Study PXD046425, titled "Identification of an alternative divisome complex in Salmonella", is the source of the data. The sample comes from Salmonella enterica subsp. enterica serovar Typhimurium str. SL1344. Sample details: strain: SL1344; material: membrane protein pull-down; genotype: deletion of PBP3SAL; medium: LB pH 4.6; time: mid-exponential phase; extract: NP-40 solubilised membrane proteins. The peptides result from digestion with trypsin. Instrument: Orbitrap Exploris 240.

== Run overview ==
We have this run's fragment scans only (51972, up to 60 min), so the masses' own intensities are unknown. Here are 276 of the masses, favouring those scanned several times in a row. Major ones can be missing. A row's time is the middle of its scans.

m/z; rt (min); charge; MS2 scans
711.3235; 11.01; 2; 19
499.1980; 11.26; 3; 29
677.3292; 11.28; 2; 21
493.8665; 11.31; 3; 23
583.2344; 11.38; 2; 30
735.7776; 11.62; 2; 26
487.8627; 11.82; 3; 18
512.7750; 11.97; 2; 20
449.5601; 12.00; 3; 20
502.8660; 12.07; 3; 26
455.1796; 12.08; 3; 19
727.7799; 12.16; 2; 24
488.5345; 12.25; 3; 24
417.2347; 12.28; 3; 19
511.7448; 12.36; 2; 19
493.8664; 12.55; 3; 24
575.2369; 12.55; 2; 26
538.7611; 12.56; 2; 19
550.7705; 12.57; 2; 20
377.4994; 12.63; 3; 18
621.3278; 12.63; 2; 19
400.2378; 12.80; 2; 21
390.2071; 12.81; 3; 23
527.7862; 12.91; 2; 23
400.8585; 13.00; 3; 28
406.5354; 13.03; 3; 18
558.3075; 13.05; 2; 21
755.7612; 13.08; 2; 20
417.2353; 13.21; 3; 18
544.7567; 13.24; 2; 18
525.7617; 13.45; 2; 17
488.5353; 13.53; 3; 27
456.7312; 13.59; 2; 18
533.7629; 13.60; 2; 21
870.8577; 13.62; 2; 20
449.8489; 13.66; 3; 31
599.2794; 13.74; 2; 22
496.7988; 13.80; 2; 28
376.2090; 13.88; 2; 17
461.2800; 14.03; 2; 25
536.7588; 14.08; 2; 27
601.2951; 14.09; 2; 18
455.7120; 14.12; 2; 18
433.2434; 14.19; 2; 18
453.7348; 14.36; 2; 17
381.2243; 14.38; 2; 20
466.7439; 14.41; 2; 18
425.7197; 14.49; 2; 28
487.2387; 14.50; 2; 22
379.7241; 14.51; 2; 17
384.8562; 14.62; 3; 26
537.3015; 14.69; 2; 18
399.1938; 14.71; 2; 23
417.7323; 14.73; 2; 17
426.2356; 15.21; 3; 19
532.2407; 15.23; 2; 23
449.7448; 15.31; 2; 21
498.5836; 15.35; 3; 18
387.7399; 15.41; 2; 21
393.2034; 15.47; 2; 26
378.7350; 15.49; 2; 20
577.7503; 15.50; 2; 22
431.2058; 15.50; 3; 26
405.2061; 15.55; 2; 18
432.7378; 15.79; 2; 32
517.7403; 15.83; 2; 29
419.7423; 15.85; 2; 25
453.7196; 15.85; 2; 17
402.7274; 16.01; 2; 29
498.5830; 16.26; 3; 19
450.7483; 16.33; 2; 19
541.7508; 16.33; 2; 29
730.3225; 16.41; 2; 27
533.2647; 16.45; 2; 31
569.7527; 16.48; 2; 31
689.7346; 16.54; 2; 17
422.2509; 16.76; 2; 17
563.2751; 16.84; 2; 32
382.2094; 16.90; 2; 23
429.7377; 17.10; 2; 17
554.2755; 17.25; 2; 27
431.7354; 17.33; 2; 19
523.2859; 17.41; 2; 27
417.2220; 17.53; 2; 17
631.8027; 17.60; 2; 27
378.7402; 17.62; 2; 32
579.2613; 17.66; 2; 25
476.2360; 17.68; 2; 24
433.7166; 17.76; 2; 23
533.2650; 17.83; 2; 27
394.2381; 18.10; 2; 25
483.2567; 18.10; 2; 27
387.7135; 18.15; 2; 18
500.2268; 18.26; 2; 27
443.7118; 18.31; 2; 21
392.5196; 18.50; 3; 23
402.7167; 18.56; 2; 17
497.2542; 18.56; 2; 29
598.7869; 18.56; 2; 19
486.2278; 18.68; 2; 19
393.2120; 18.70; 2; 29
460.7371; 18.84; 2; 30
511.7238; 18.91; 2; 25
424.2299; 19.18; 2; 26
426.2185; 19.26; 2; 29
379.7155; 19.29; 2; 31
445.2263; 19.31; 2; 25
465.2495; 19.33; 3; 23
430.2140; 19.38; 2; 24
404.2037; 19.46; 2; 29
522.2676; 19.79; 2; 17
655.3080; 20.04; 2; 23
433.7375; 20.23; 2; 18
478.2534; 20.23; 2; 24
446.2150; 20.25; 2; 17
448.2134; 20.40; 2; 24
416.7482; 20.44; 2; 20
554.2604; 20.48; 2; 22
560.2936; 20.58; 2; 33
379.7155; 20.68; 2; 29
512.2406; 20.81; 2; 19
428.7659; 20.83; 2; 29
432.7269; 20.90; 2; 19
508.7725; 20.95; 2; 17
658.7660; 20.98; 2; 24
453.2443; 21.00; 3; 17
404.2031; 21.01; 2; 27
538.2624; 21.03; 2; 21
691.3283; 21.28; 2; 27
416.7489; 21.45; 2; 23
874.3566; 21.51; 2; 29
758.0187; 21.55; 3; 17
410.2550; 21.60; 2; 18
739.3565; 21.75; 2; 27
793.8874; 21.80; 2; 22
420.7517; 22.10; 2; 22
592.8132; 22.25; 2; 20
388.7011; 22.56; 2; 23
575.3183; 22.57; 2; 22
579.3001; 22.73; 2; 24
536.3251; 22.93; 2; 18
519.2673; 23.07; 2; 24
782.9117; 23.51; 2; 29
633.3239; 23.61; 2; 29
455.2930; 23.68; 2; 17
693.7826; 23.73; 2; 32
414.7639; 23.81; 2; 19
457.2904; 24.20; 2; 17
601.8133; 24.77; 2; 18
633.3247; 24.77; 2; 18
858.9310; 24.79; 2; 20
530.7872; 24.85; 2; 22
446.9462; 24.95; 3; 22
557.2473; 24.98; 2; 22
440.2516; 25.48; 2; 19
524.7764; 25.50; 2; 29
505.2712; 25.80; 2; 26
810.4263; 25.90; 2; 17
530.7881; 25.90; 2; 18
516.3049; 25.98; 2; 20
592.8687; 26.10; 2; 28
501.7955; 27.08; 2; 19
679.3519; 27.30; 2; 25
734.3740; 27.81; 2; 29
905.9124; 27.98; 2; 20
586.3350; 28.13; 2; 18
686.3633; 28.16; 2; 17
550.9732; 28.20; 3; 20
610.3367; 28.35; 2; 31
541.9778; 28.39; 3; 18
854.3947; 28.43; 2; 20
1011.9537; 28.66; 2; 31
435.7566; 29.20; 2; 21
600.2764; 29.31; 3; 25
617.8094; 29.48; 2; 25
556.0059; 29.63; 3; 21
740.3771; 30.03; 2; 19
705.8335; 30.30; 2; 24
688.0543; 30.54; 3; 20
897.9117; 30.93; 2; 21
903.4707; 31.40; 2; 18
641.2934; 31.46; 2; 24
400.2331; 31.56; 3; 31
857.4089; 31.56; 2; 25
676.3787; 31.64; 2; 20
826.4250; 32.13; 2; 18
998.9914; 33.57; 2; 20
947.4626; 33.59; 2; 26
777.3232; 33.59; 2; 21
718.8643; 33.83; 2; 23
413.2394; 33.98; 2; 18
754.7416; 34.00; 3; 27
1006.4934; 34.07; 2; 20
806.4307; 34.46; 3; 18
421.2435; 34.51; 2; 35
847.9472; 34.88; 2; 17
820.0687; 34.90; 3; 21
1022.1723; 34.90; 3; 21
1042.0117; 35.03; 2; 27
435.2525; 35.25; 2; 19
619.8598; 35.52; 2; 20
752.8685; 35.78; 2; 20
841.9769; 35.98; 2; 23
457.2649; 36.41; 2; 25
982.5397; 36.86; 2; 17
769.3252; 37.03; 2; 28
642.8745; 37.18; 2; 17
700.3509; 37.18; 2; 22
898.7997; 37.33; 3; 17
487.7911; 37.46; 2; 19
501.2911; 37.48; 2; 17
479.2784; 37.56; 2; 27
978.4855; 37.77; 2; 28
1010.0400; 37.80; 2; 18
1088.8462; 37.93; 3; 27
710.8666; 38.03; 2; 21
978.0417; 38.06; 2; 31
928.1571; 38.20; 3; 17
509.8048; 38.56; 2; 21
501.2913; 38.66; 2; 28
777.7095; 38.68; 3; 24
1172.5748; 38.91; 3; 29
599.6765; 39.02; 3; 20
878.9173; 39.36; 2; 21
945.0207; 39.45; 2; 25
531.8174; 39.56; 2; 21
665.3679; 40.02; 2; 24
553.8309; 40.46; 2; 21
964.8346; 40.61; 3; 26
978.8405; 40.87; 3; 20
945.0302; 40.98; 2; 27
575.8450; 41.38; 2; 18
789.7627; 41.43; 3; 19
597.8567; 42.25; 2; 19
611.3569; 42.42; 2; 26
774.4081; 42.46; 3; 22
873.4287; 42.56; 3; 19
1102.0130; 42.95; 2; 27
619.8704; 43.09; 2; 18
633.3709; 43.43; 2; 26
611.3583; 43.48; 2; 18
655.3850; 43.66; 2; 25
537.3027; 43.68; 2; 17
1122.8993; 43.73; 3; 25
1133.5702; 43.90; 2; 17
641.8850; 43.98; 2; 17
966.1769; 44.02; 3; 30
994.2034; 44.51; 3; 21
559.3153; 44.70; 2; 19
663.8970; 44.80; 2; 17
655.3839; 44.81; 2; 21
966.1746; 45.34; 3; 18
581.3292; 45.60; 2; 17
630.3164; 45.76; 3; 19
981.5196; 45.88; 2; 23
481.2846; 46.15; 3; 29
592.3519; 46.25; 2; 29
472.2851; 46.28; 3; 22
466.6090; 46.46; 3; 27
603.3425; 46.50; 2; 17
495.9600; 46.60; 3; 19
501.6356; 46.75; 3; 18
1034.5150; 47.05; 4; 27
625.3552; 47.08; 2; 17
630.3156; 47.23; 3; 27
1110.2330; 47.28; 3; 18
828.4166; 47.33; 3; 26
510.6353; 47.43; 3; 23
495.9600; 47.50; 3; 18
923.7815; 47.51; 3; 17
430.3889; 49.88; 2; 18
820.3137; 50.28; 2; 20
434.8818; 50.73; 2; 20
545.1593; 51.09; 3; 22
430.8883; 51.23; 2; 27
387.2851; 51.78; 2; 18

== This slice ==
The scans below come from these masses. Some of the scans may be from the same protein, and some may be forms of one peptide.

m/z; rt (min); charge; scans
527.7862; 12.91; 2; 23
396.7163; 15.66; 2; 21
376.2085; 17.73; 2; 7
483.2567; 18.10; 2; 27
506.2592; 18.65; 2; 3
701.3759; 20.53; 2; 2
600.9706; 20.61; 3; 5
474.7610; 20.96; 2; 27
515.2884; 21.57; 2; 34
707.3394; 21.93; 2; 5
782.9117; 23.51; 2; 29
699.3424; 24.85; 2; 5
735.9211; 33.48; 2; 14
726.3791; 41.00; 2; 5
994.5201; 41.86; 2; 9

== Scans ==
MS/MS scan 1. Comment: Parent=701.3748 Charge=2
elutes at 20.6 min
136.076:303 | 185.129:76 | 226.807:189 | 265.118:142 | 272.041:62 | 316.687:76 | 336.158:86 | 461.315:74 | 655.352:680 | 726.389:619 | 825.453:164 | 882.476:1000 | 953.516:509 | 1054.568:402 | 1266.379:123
Matched peaks:
  655.352 y6
  726.389 y7 +A
  825.453 y8 +V
  882.476 y9 +G
  953.516 y10 +A
  1054.568 y11 +T
  185.129 b2 +IA
  265.118 int. YT
  136.076 immonium Y
Possible identities:
1. IAYTAGVAPASQPR, probability 0.99
Protein: Peptidoglycan D,D-transpeptidase FtsI (ftsI, Q7CR83)

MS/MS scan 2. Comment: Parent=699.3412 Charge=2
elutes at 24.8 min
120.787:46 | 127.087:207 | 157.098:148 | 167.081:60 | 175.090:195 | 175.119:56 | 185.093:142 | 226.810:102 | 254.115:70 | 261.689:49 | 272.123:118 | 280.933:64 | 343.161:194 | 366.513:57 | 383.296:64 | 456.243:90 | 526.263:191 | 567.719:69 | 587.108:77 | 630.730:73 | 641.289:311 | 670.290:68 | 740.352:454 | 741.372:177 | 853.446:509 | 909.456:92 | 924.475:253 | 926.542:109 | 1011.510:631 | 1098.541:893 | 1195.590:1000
Matched peaks:
  175.119 y1 +R
  526.263 y4 +TYS
  641.289 y5 +D
  740.352 y6 +V
  853.446 y7 +L
  924.475 y8 +A
  1011.510 y9 +S
  1098.541 y10 +S
  1195.590 y11 +P
  175.090 a2
  157.098 int. PS-CO
  167.081 int. PS-H2O
  185.093 int. PS
  254.115 int. PSS-H2O
  272.123 int. PSS
  343.161 int. PSSA
  456.243 int. PSSAL
Possible identities:
1. AMPSSALVDTYSR, probability 0.99
Protein: Peptidoglycan D,D-transpeptidase FtsI (ftsI, Q7CR83)

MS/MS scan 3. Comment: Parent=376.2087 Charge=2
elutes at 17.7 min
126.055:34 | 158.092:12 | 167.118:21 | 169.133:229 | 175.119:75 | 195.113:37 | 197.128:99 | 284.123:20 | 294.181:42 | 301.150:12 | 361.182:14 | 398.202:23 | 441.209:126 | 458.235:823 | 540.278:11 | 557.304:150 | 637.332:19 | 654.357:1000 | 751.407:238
Matched peaks:
  175.119 y1 +R
  361.182 y3 +GE
  458.235 y4 +P
  557.304 y5 +V
  654.357 y6 +P
  195.113 b2 +PP
  294.181 b3 +V
  158.092 y1-NH3
  441.209 y4-NH3
  540.278 y5-NH3
  637.332 y6-NH3
  167.118 a2
  751.407 prec
  169.133 int. PV-CO
  197.128 int. PV
  284.123 int. PGE
Possible identities:
1. PPVPGER, probability 0.99
Protein: Peptidoglycan D,D-transpeptidase FtsI (ftsI, Q7CR83)

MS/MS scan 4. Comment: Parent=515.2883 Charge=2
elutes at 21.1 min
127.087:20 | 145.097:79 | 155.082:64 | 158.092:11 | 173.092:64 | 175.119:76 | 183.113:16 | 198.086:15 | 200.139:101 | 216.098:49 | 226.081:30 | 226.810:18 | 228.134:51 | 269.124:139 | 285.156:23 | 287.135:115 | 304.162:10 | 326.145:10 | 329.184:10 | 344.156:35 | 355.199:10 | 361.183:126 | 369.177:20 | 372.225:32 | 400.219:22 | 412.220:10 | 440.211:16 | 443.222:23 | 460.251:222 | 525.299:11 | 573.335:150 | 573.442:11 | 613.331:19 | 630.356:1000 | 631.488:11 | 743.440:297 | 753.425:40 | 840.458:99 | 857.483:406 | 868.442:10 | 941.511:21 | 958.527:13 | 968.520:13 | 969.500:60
Matched peaks:
  175.119 y1 +R
  304.162 y2 +E
  361.183 y3 +G
  460.251 y4 +V
  573.335 y5 +L
  630.356 y6 +G
  743.440 y7 +L
  372.225 y7++
  857.483 y8 +N
  958.527 y9 +T
  173.092 b2 +AT
  287.135 b3 +N
  400.219 b4 +L
  158.092 y1-NH3
  344.156 y3-NH3
  443.222 y4-NH3
  613.331 y6-NH3
  840.458 y8-NH3
  941.511 y9-NH3
  155.082 b2-H2O
  269.124 b3-H2O
  440.211 b5-NH3
  145.097 a2
  198.086 int. TN-H2O
  200.139 int. NL-CO
  216.098 int. TN
  228.134 int. NL
  285.156 int. NLG
  329.184 int. TNL
Possible identities:
1. ATNLGLVGER, probability 0.99
Protein: Peptidoglycan D,D-transpeptidase FtsI (ftsI, Q7CR83)

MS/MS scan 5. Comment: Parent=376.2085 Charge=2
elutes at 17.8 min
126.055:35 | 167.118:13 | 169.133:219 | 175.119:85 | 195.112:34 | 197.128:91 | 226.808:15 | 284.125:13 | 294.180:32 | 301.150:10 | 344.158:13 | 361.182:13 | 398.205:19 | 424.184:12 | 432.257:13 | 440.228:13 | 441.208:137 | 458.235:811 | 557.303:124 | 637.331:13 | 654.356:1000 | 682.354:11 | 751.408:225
The same precursor as scan 3 and at about the same time. The peaks in common include that scan's b2, b3, y1, y3, y4, y5 and y6.
Matched peaks:
  175.119 y1 +R
  361.182 y3 +GE
  458.235 y4 +P
  557.303 y5 +V
  654.356 y6 +P
  195.112 b2 +PP
  294.180 b3 +V
  344.158 y3-NH3
  440.228 y4-H2O
  441.208 y4-NH3
  637.331 y6-NH3
  167.118 a2
  751.408 prec
  169.133 int. PV-CO
  197.128 int. PV
  284.125 int. PGE
Possible identities:
1. PPVPGER, probability 0.99
Protein: Peptidoglycan D,D-transpeptidase FtsI (ftsI, Q7CR83)

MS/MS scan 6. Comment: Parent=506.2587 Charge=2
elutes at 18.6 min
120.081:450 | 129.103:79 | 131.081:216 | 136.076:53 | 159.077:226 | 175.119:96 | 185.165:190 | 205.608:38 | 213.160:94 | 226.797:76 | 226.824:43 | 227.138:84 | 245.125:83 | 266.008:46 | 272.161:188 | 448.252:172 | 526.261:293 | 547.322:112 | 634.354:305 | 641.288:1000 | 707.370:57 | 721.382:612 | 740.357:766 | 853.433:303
Compared with scan 2, the neutral mass is about 386.16 Da lighter. Recurring here: that scan's y1, y4, y5, y6 and y7.
Matched peaks:
  175.119 y1 +R
  526.261 y4 +TYS
  641.288 y5 +D
  740.357 y6 +V
  853.433 y7 +L
  159.077 b2 +SA
  272.161 b3 +L
  245.125 y2-NH3
  131.081 a2
  185.165 int. LV-CO
  213.160 int. LV
  136.076 immonium Y
Possible identities:
1. SALVDTYSR, probability 0.99
Protein: Peptidoglycan D,D-transpeptidase FtsI (ftsI, Q7CR83)

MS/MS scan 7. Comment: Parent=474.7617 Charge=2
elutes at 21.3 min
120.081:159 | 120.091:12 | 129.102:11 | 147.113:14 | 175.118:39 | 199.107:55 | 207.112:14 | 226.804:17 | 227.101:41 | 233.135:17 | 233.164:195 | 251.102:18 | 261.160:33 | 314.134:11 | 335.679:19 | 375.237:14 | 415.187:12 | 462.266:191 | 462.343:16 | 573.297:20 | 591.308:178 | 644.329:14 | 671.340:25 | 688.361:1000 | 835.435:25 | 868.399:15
Matched peaks:
  175.118 y1 +R
  375.237 y3 +TV
  462.266 y4 +S
  591.308 y5 +E
  688.361 y6 +P
  835.435 y7 +F
  261.160 b2 +IF
  573.297 y5-H2O
  671.340 y6-NH3
  335.679 y6-H2O++
  233.164 a2
  199.107 int. PE-CO
  227.101 int. PE
  314.134 int. PES
  120.081 immonium F
Possible identities:
1. IFPESTVR, probability 0.99
Protein: Peptidoglycan D,D-transpeptidase FtsI (ftsI, Q7CR83)

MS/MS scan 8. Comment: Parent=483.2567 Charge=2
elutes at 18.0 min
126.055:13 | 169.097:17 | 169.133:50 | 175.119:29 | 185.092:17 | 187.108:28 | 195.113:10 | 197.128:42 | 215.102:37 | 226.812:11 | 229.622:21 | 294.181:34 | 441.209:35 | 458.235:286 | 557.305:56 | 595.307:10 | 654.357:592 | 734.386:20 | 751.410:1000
Against scan 3, the neutral mass is about 214.10 Da heavier. Recurring here: that scan's y1, y4, y5 and y6.
Matched peaks:
  175.119 y1 +R
  458.235 y4 +PGE
  229.622 y4++
  557.305 y5 +V
  654.357 y6 +P
  751.410 y7 +P
  215.102 b2 +VD
  441.209 y4-NH3
  734.386 y7-NH3
  187.108 a2
  169.133 int. PV-CO
  195.113 int. PP
  197.128 int. PV
  294.181 int. PPV
Possible identities:
1. VDPPVPGER, probability 0.99
Protein: Peptidoglycan D,D-transpeptidase FtsI (ftsI, Q7CR83)

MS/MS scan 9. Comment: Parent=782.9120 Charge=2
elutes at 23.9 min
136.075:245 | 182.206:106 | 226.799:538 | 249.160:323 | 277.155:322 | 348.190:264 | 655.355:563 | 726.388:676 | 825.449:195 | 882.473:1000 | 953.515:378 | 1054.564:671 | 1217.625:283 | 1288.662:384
Against scan 1, this peptide measures about 163.07 Da heavier. Shared peaks include scan 1's y6, y7, y8, y9, y10 and y11.
Matched peaks:
  655.355 y6
  726.388 y7 +A
  825.449 y8 +V
  882.473 y9 +G
  953.515 y10 +A
  1054.564 y11 +T
  1217.625 y12 +Y
  1288.662 y13 +A
  277.155 b2 +YI
  348.190 b3 +A
  249.160 a2
  136.075 immonium Y
Possible identities:
1. YIAYTAGVAPASQPR, probability 0.99
Protein: Peptidoglycan D,D-transpeptidase FtsI (ftsI, Q7CR83)

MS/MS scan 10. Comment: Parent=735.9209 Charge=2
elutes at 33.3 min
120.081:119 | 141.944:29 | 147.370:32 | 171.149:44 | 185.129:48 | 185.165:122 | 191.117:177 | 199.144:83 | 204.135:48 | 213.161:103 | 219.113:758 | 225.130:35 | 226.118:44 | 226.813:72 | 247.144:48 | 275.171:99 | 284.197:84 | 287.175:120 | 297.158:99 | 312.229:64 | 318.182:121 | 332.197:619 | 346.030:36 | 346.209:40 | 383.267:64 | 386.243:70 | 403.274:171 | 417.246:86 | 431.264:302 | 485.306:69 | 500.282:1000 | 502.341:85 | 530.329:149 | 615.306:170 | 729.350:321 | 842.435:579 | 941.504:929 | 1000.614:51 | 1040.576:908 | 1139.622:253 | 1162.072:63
Matched peaks:
  204.135 y2 +GK
  275.171 y3 +A
  500.282 y5 +PQ
  615.306 y6 +D
  729.350 y7 +N
  842.435 y8 +I
  941.504 y9 +V
  1040.576 y10 +V
  219.113 b2 +FA
  332.197 b3 +L
  431.264 b4 +V
  530.329 b5 +V
  191.117 a2
  502.341 a5
  171.149 int. VV-CO
  185.129 int. AL
  185.165 int. LV-CO
  199.144 int. VV
  213.161 int. LV
  226.118 int. PQ
  284.197 int. ALV
  297.158 int. PQA
  312.229 int. LVV
  383.267 int. ALVV
  120.081 immonium F
Possible identities:
1. FALVVVINDPQAGK, probability 0.99
Protein: Peptidoglycan D,D-transpeptidase FtsI (ftsI, Q7CR83)

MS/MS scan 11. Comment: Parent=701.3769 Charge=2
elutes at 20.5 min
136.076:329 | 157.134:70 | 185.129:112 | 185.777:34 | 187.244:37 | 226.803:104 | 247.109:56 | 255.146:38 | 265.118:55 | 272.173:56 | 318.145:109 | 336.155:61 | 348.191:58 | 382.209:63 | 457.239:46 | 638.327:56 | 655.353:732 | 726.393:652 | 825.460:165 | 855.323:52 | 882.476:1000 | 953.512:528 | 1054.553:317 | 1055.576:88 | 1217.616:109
The same precursor as scan 1 and at about the same time. The peaks in common include that scan's b2, y6, y7, y8, y9, y10 and y11.
Matched peaks:
  272.173 y2 +PR
  655.353 y6
  726.393 y7 +A
  825.460 y8 +V
  882.476 y9 +G
  953.512 y10 +A
  1054.553 y11 +T
  1217.616 y12 +Y
  185.129 b2 +IA
  348.191 b3 +Y
  255.146 y2-NH3
  638.327 y6-NH3
  157.134 a2
  247.109 int. YT-H2O
  265.118 int. YT
  318.145 int. AYT-H2O
  336.155 int. AYT
  136.076 immonium Y
Possible identities:
1. IAYTAGVAPASQPR, probability 0.99
Protein: Peptidoglycan D,D-transpeptidase FtsI (ftsI, Q7CR83)

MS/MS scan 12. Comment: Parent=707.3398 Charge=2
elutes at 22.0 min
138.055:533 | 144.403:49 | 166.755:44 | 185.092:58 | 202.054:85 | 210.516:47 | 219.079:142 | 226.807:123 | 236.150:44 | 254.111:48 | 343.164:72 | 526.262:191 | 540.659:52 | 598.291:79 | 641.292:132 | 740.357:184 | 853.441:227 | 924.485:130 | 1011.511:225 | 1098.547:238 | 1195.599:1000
Compared with scan 2, this peptide measures about 16.00 Da heavier. Shared peaks include scan 2's y4, y5, y6, y7, y8, y9, y10 and y11.
Matched peaks:
  526.262 y4
  641.292 y5 +D
  740.357 y6 +V
  853.441 y7 +L
  924.485 y8 +A
  1011.511 y9 +S
  1098.547 y10 +S
  1195.599 y11 +P
  219.079 b2 +AM[Oxidation]
  185.092 int. PS
  343.164 int. PSSA
Possible identities:
1. AM[Oxidation]PSSALVDTYSR, probability 0.99
Protein: Peptidoglycan D,D-transpeptidase FtsI (ftsI, Q7CR83)

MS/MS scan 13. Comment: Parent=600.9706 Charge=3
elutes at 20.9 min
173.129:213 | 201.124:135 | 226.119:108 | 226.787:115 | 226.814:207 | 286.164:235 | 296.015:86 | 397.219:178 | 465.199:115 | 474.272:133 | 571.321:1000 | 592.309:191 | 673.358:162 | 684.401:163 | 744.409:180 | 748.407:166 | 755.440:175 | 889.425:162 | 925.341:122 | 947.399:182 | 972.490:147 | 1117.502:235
Matched peaks:
  474.272 y6
  571.321 y7 +P
  286.164 y7++
  684.401 y8 +L
  755.440 y9 +A
  201.124 b2 +TV
  947.399 b8
  1117.502 b10 +VA
  465.199 b8-H2O++
  173.129 a2
Possible identities:
1. TVVHM[Oxidation]M[Oxidation]ESVALPGGGGVK, probability 0.85
Protein: Peptidoglycan D,D-transpeptidase FtsI (ftsI, Q7CR83)

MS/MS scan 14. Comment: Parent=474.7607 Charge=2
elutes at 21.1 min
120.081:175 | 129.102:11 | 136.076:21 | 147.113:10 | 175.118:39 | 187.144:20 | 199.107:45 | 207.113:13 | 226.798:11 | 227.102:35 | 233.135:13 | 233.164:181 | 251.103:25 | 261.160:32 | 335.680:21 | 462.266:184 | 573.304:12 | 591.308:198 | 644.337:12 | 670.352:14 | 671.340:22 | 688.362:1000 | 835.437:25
Same precursor as scan 7 and at about the same time. The peaks in common include scan 7's b2, y1, y4, y5, y6 and y7.
Matched peaks:
  175.118 y1 +R
  462.266 y4 +STV
  591.308 y5 +E
  688.362 y6 +P
  835.437 y7 +F
  261.160 b2 +IF
  573.304 y5-H2O
  670.352 y6-H2O
  671.340 y6-NH3
  335.680 y6-H2O++
  233.164 a2
  199.107 int. PE-CO
  227.102 int. PE
  120.081 immonium F
Possible identities:
1. IFPESTVR, probability 0.99
Protein: Peptidoglycan D,D-transpeptidase FtsI (ftsI, Q7CR83)

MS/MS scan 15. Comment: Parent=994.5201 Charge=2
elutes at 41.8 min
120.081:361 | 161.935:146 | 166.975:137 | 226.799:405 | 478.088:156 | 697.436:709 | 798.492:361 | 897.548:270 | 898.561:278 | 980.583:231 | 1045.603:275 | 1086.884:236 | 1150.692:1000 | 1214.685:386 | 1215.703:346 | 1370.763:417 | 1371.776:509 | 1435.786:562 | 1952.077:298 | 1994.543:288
Matched peaks:
  697.436 y6
  798.492 y7 +T
  897.548 y8 +V
  1214.685 y11 +GLM[Oxidation]
  980.583 y9-CH4SO
  1150.692 y11-CH4SO
  120.081 immonium F
Possible identities:
1. ATFSFGYGLM[Oxidation]VTPLQLAR, probability 0.60
Protein: Peptidoglycan D,D-transpeptidase FtsI (ftsI, Q7CR83), if the peptide is right

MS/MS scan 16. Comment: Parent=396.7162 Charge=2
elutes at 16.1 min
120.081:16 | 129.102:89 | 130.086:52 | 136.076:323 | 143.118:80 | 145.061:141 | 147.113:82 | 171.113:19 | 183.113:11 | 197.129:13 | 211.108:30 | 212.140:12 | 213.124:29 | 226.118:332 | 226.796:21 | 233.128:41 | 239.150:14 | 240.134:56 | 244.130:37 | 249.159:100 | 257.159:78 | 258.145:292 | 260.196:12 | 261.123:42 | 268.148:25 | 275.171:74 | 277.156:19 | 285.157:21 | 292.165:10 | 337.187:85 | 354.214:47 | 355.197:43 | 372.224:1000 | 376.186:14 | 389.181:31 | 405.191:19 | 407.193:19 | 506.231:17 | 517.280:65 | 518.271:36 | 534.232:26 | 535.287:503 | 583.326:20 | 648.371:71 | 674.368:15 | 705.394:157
Matched peaks:
  147.113 y1 +K
  275.171 y2 +Q
  372.224 y3 +P
  535.287 y4 +Y
  268.148 y4++
  648.371 y5 +L
  705.394 y6 +G
  145.061 b2 +SG
  258.145 b3 +L
  129.102 y1-H2O
  130.086 y1-NH3
  257.159 y2-H2O
  354.214 y3-H2O
  355.197 y3-NH3
  517.280 y4-H2O
  240.134 b3-H2O
  143.118 int. GL-CO
  171.113 int. GL
  226.118 int. PQ
  233.128 int. YP-CO
  249.159 int. LY-CO
  261.123 int. YP
  277.156 int. LY
  389.181 int. YPQ
  136.076 immonium Y
Possible identities:
1. SGLYPQK, probability 0.99
Protein: Peptidoglycan D,D-transpeptidase FtsI (ftsI, Q7CR83)

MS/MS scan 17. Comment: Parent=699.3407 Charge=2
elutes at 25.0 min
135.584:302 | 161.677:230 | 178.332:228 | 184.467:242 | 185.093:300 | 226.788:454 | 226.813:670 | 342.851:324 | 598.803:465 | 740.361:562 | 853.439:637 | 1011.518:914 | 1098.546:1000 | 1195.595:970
The same precursor as scan 2 and at about the same time. Recurring here: scan 2's y6, y7, y9, y10 and y11.
Matched peaks:
  740.361 y6
  853.439 y7 +L
  1011.518 y9 +SA
  1098.546 y10 +S
  1195.595 y11 +P
  185.093 int. PS
Possible identities:
1. AMPSSALVDTYSR, probability 0.90
Protein: Peptidoglycan D,D-transpeptidase FtsI (ftsI, Q7CR83)

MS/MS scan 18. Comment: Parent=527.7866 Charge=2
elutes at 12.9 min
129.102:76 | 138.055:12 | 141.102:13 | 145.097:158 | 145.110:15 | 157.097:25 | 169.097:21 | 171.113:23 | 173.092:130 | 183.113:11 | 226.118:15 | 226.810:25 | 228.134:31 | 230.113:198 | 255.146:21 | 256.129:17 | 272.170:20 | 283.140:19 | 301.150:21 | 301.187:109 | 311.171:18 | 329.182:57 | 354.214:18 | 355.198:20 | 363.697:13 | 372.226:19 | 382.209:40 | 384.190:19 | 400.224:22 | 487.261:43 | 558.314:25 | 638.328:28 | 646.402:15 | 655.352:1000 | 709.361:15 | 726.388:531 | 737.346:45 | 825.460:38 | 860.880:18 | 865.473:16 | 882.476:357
Against scan 1, the neutral mass is about 347.18 Da lighter. The peaks in common include that scan's y7, y8 and y9.
Matched peaks:
  272.170 y2 +PR
  487.261 y4 +SQ
  726.388 y7 +APA
  363.697 y7++
  825.460 y8 +V
  882.476 y9 +G
  173.092 b2 +TA
  230.113 b3 +G
  329.182 b4 +V
  400.224 b5 +A
  255.146 y2-NH3
  638.328 y6-NH3
  709.361 y7-NH3
  311.171 b4-H2O
  382.209 b5-H2O
  145.097 a2
  301.187 a4
  372.226 a5
  129.102 int. GV-CO
  141.102 int. AP-CO
  157.097 int. GV
  169.097 int. AP
  171.113 int. VA
  226.118 int. QP
  228.134 int. AGV
  256.129 int. PAS
  384.190 int. PASQ
Possible identities:
1. TAGVAPASQPR, probability 0.99
Protein: Peptidoglycan D,D-transpeptidase FtsI (ftsI, Q7CR83)

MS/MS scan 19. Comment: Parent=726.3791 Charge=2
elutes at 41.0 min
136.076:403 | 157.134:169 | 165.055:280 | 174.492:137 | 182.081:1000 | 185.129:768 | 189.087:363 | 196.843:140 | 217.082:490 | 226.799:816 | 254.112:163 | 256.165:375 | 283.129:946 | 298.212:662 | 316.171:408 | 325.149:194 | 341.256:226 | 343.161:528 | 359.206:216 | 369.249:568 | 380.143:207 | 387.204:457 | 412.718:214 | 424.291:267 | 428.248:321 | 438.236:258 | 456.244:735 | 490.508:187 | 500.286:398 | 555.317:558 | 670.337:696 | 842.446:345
Matched peaks:
  182.081 y1 +Y
  283.129 y2 +T
  185.129 b2 +LA
  298.212 b3 +L
  369.249 b4 +A
  500.286 b5 +M
  842.446 b9
  380.143 y3-H2O
  157.134 a2
  341.256 a4
  189.087 int. DT-CO
  217.082 int. DT
  256.165 int. ALA
  316.171 int. LAM
  343.161 int. PSSA
  387.204 int. ALAM
  456.244 int. PSSAL
  555.317 int. PSSALV
  136.076 immonium Y
Possible identities:
1. LALAMPSSALVDTY, probability 0.99
Protein: Peptidoglycan D,D-transpeptidase FtsI (ftsI, Q7CR83)

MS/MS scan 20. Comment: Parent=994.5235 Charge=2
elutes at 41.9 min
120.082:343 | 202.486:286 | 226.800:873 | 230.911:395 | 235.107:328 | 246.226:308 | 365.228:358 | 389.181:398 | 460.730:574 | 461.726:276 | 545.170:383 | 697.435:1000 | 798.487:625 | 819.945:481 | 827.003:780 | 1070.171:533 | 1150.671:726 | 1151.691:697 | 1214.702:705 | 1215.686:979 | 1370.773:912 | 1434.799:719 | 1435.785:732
Matched peaks:
  697.435 y6
  798.487 y7 +T
  1214.702 y11
  1434.799 y13 +GY
  1370.773 y13-CH4SO
  389.181 b4-H2O
  120.082 immonium F
Possible identities:
1. ATFSFGYGLM[Oxidation]VTPLQLAR, probability 0.60
Protein: Peptidoglycan D,D-transpeptidase FtsI (ftsI, Q7CR83), if the peptide is right

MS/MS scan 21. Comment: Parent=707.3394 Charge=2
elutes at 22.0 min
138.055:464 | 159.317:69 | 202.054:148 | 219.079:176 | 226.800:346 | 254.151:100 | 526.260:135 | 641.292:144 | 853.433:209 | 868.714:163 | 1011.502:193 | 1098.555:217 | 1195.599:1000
The same precursor as scan 12 and at about the same time. The peaks in common include that scan's b2, y4, y5, y7, y9, y10 and y11.
Matched peaks:
  526.260 y4
  641.292 y5 +D
  853.433 y7 +LV
  1011.502 y9 +SA
  1098.555 y10 +S
  1195.599 y11 +P
  219.079 b2 +AM[Oxidation]
Possible identities:
1. AM[Oxidation]PSSALVDTYSR, probability 0.99
Protein: Peptidoglycan D,D-transpeptidase FtsI (ftsI, Q7CR83)

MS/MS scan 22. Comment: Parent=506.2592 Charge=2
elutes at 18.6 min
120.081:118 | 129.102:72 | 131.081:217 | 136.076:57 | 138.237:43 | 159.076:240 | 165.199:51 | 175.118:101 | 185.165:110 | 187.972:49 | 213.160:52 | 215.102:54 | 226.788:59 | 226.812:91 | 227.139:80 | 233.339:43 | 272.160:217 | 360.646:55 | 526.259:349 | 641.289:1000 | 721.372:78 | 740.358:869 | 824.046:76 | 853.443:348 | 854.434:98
Same precursor as scan 6 and at about the same time. Recurring here: that scan's b2, b3, y1, y4, y5, y6 and y7.
Matched peaks:
  175.118 y1 +R
  526.259 y4 +TYS
  641.289 y5 +D
  740.358 y6 +V
  853.443 y7 +L
  159.076 b2 +SA
  272.160 b3 +L
  131.081 a2
  185.165 int. LV-CO
  213.160 int. LV
  215.102 int. VD
  136.076 immonium Y
Possible identities:
1. SALVDTYSR, probability 0.99
Protein: Peptidoglycan D,D-transpeptidase FtsI (ftsI, Q7CR83)

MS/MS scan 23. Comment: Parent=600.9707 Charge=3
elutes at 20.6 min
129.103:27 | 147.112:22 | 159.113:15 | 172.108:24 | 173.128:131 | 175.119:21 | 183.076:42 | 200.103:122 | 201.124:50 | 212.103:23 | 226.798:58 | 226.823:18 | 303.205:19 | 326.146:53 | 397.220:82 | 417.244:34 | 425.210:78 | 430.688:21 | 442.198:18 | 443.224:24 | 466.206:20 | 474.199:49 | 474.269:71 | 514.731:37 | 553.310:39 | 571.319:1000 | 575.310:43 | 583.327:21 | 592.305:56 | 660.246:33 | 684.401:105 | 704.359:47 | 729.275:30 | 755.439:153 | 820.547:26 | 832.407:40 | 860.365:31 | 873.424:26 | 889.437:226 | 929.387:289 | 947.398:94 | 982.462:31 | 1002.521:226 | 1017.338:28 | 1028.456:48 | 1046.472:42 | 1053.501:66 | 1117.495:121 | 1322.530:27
Same precursor as scan 13 and at about the same time. The peaks in common include scan 13's b2, b8, b10, y6, y7, y8 and y9.
Matched peaks:
  147.112 y1 +K
  303.205 y3 +GV
  417.244 y5 +GG
  474.269 y6 +G
  571.319 y7 +P
  684.401 y8 +L
  755.439 y9 +A
  201.124 b2 +TV
  860.365 b7
  430.688 b7++
  947.398 b8 +S
  474.199 b8++
  1046.472 b9 +V
  1117.495 b10 +A
  129.103 y1-H2O
  929.387 b8-H2O
  982.462 b9-CH4SO
  1028.456 b9-H2O
  514.731 b9-H2O++
  1053.501 b10-CH4SO
  173.128 a2
  212.103 int. PGG
  326.146 int. PGGGG
Possible identities:
1. TVVHM[Oxidation]M[Oxidation]ESVALPGGGGVK, probability 0.95
Protein: Peptidoglycan D,D-transpeptidase FtsI (ftsI, Q7CR83)

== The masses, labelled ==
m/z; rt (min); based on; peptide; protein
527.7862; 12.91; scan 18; TAGVAPASQPR; ftsI
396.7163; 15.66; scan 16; SGLYPQK; ftsI
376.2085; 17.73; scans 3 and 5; PPVPGER; ftsI
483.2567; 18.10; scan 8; VDPPVPGER; ftsI
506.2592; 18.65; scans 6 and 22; SALVDTYSR; ftsI
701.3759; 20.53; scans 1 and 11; IAYTAGVAPASQPR; ftsI
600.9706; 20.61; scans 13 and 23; TVVHM[Oxidation]M[Oxidation]ESVALPGGGGVK; ftsI
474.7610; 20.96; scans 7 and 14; IFPESTVR; ftsI
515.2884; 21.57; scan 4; ATNLGLVGER; ftsI
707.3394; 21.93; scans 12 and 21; AM[Oxidation]PSSALVDTYSR; ftsI
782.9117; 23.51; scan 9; YIAYTAGVAPASQPR; ftsI
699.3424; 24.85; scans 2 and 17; AMPSSALVDTYSR; ftsI
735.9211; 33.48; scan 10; FALVVVINDPQAGK; ftsI
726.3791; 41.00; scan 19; LALAMPSSALVDTY; ftsI
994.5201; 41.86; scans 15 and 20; ATFSFGYGLM[Oxidation]VTPLQLAR (uncertain); ftsI, if the peptide is right

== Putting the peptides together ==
- Scans 1, 2, 3, 4, 5, 6, 7, 8, 9, 10, 11, 12, 13, 14, 16, 17, 18, 19, 21, 22 and 23: 13 peptides of Peptidoglycan D,D-transpeptidase FtsI (ftsI, Q7CR83). These scans cover residues 367-382, 388-404, 449-483 and 511-539 of its 588 residues. Scans 15 and 20 may belong here too.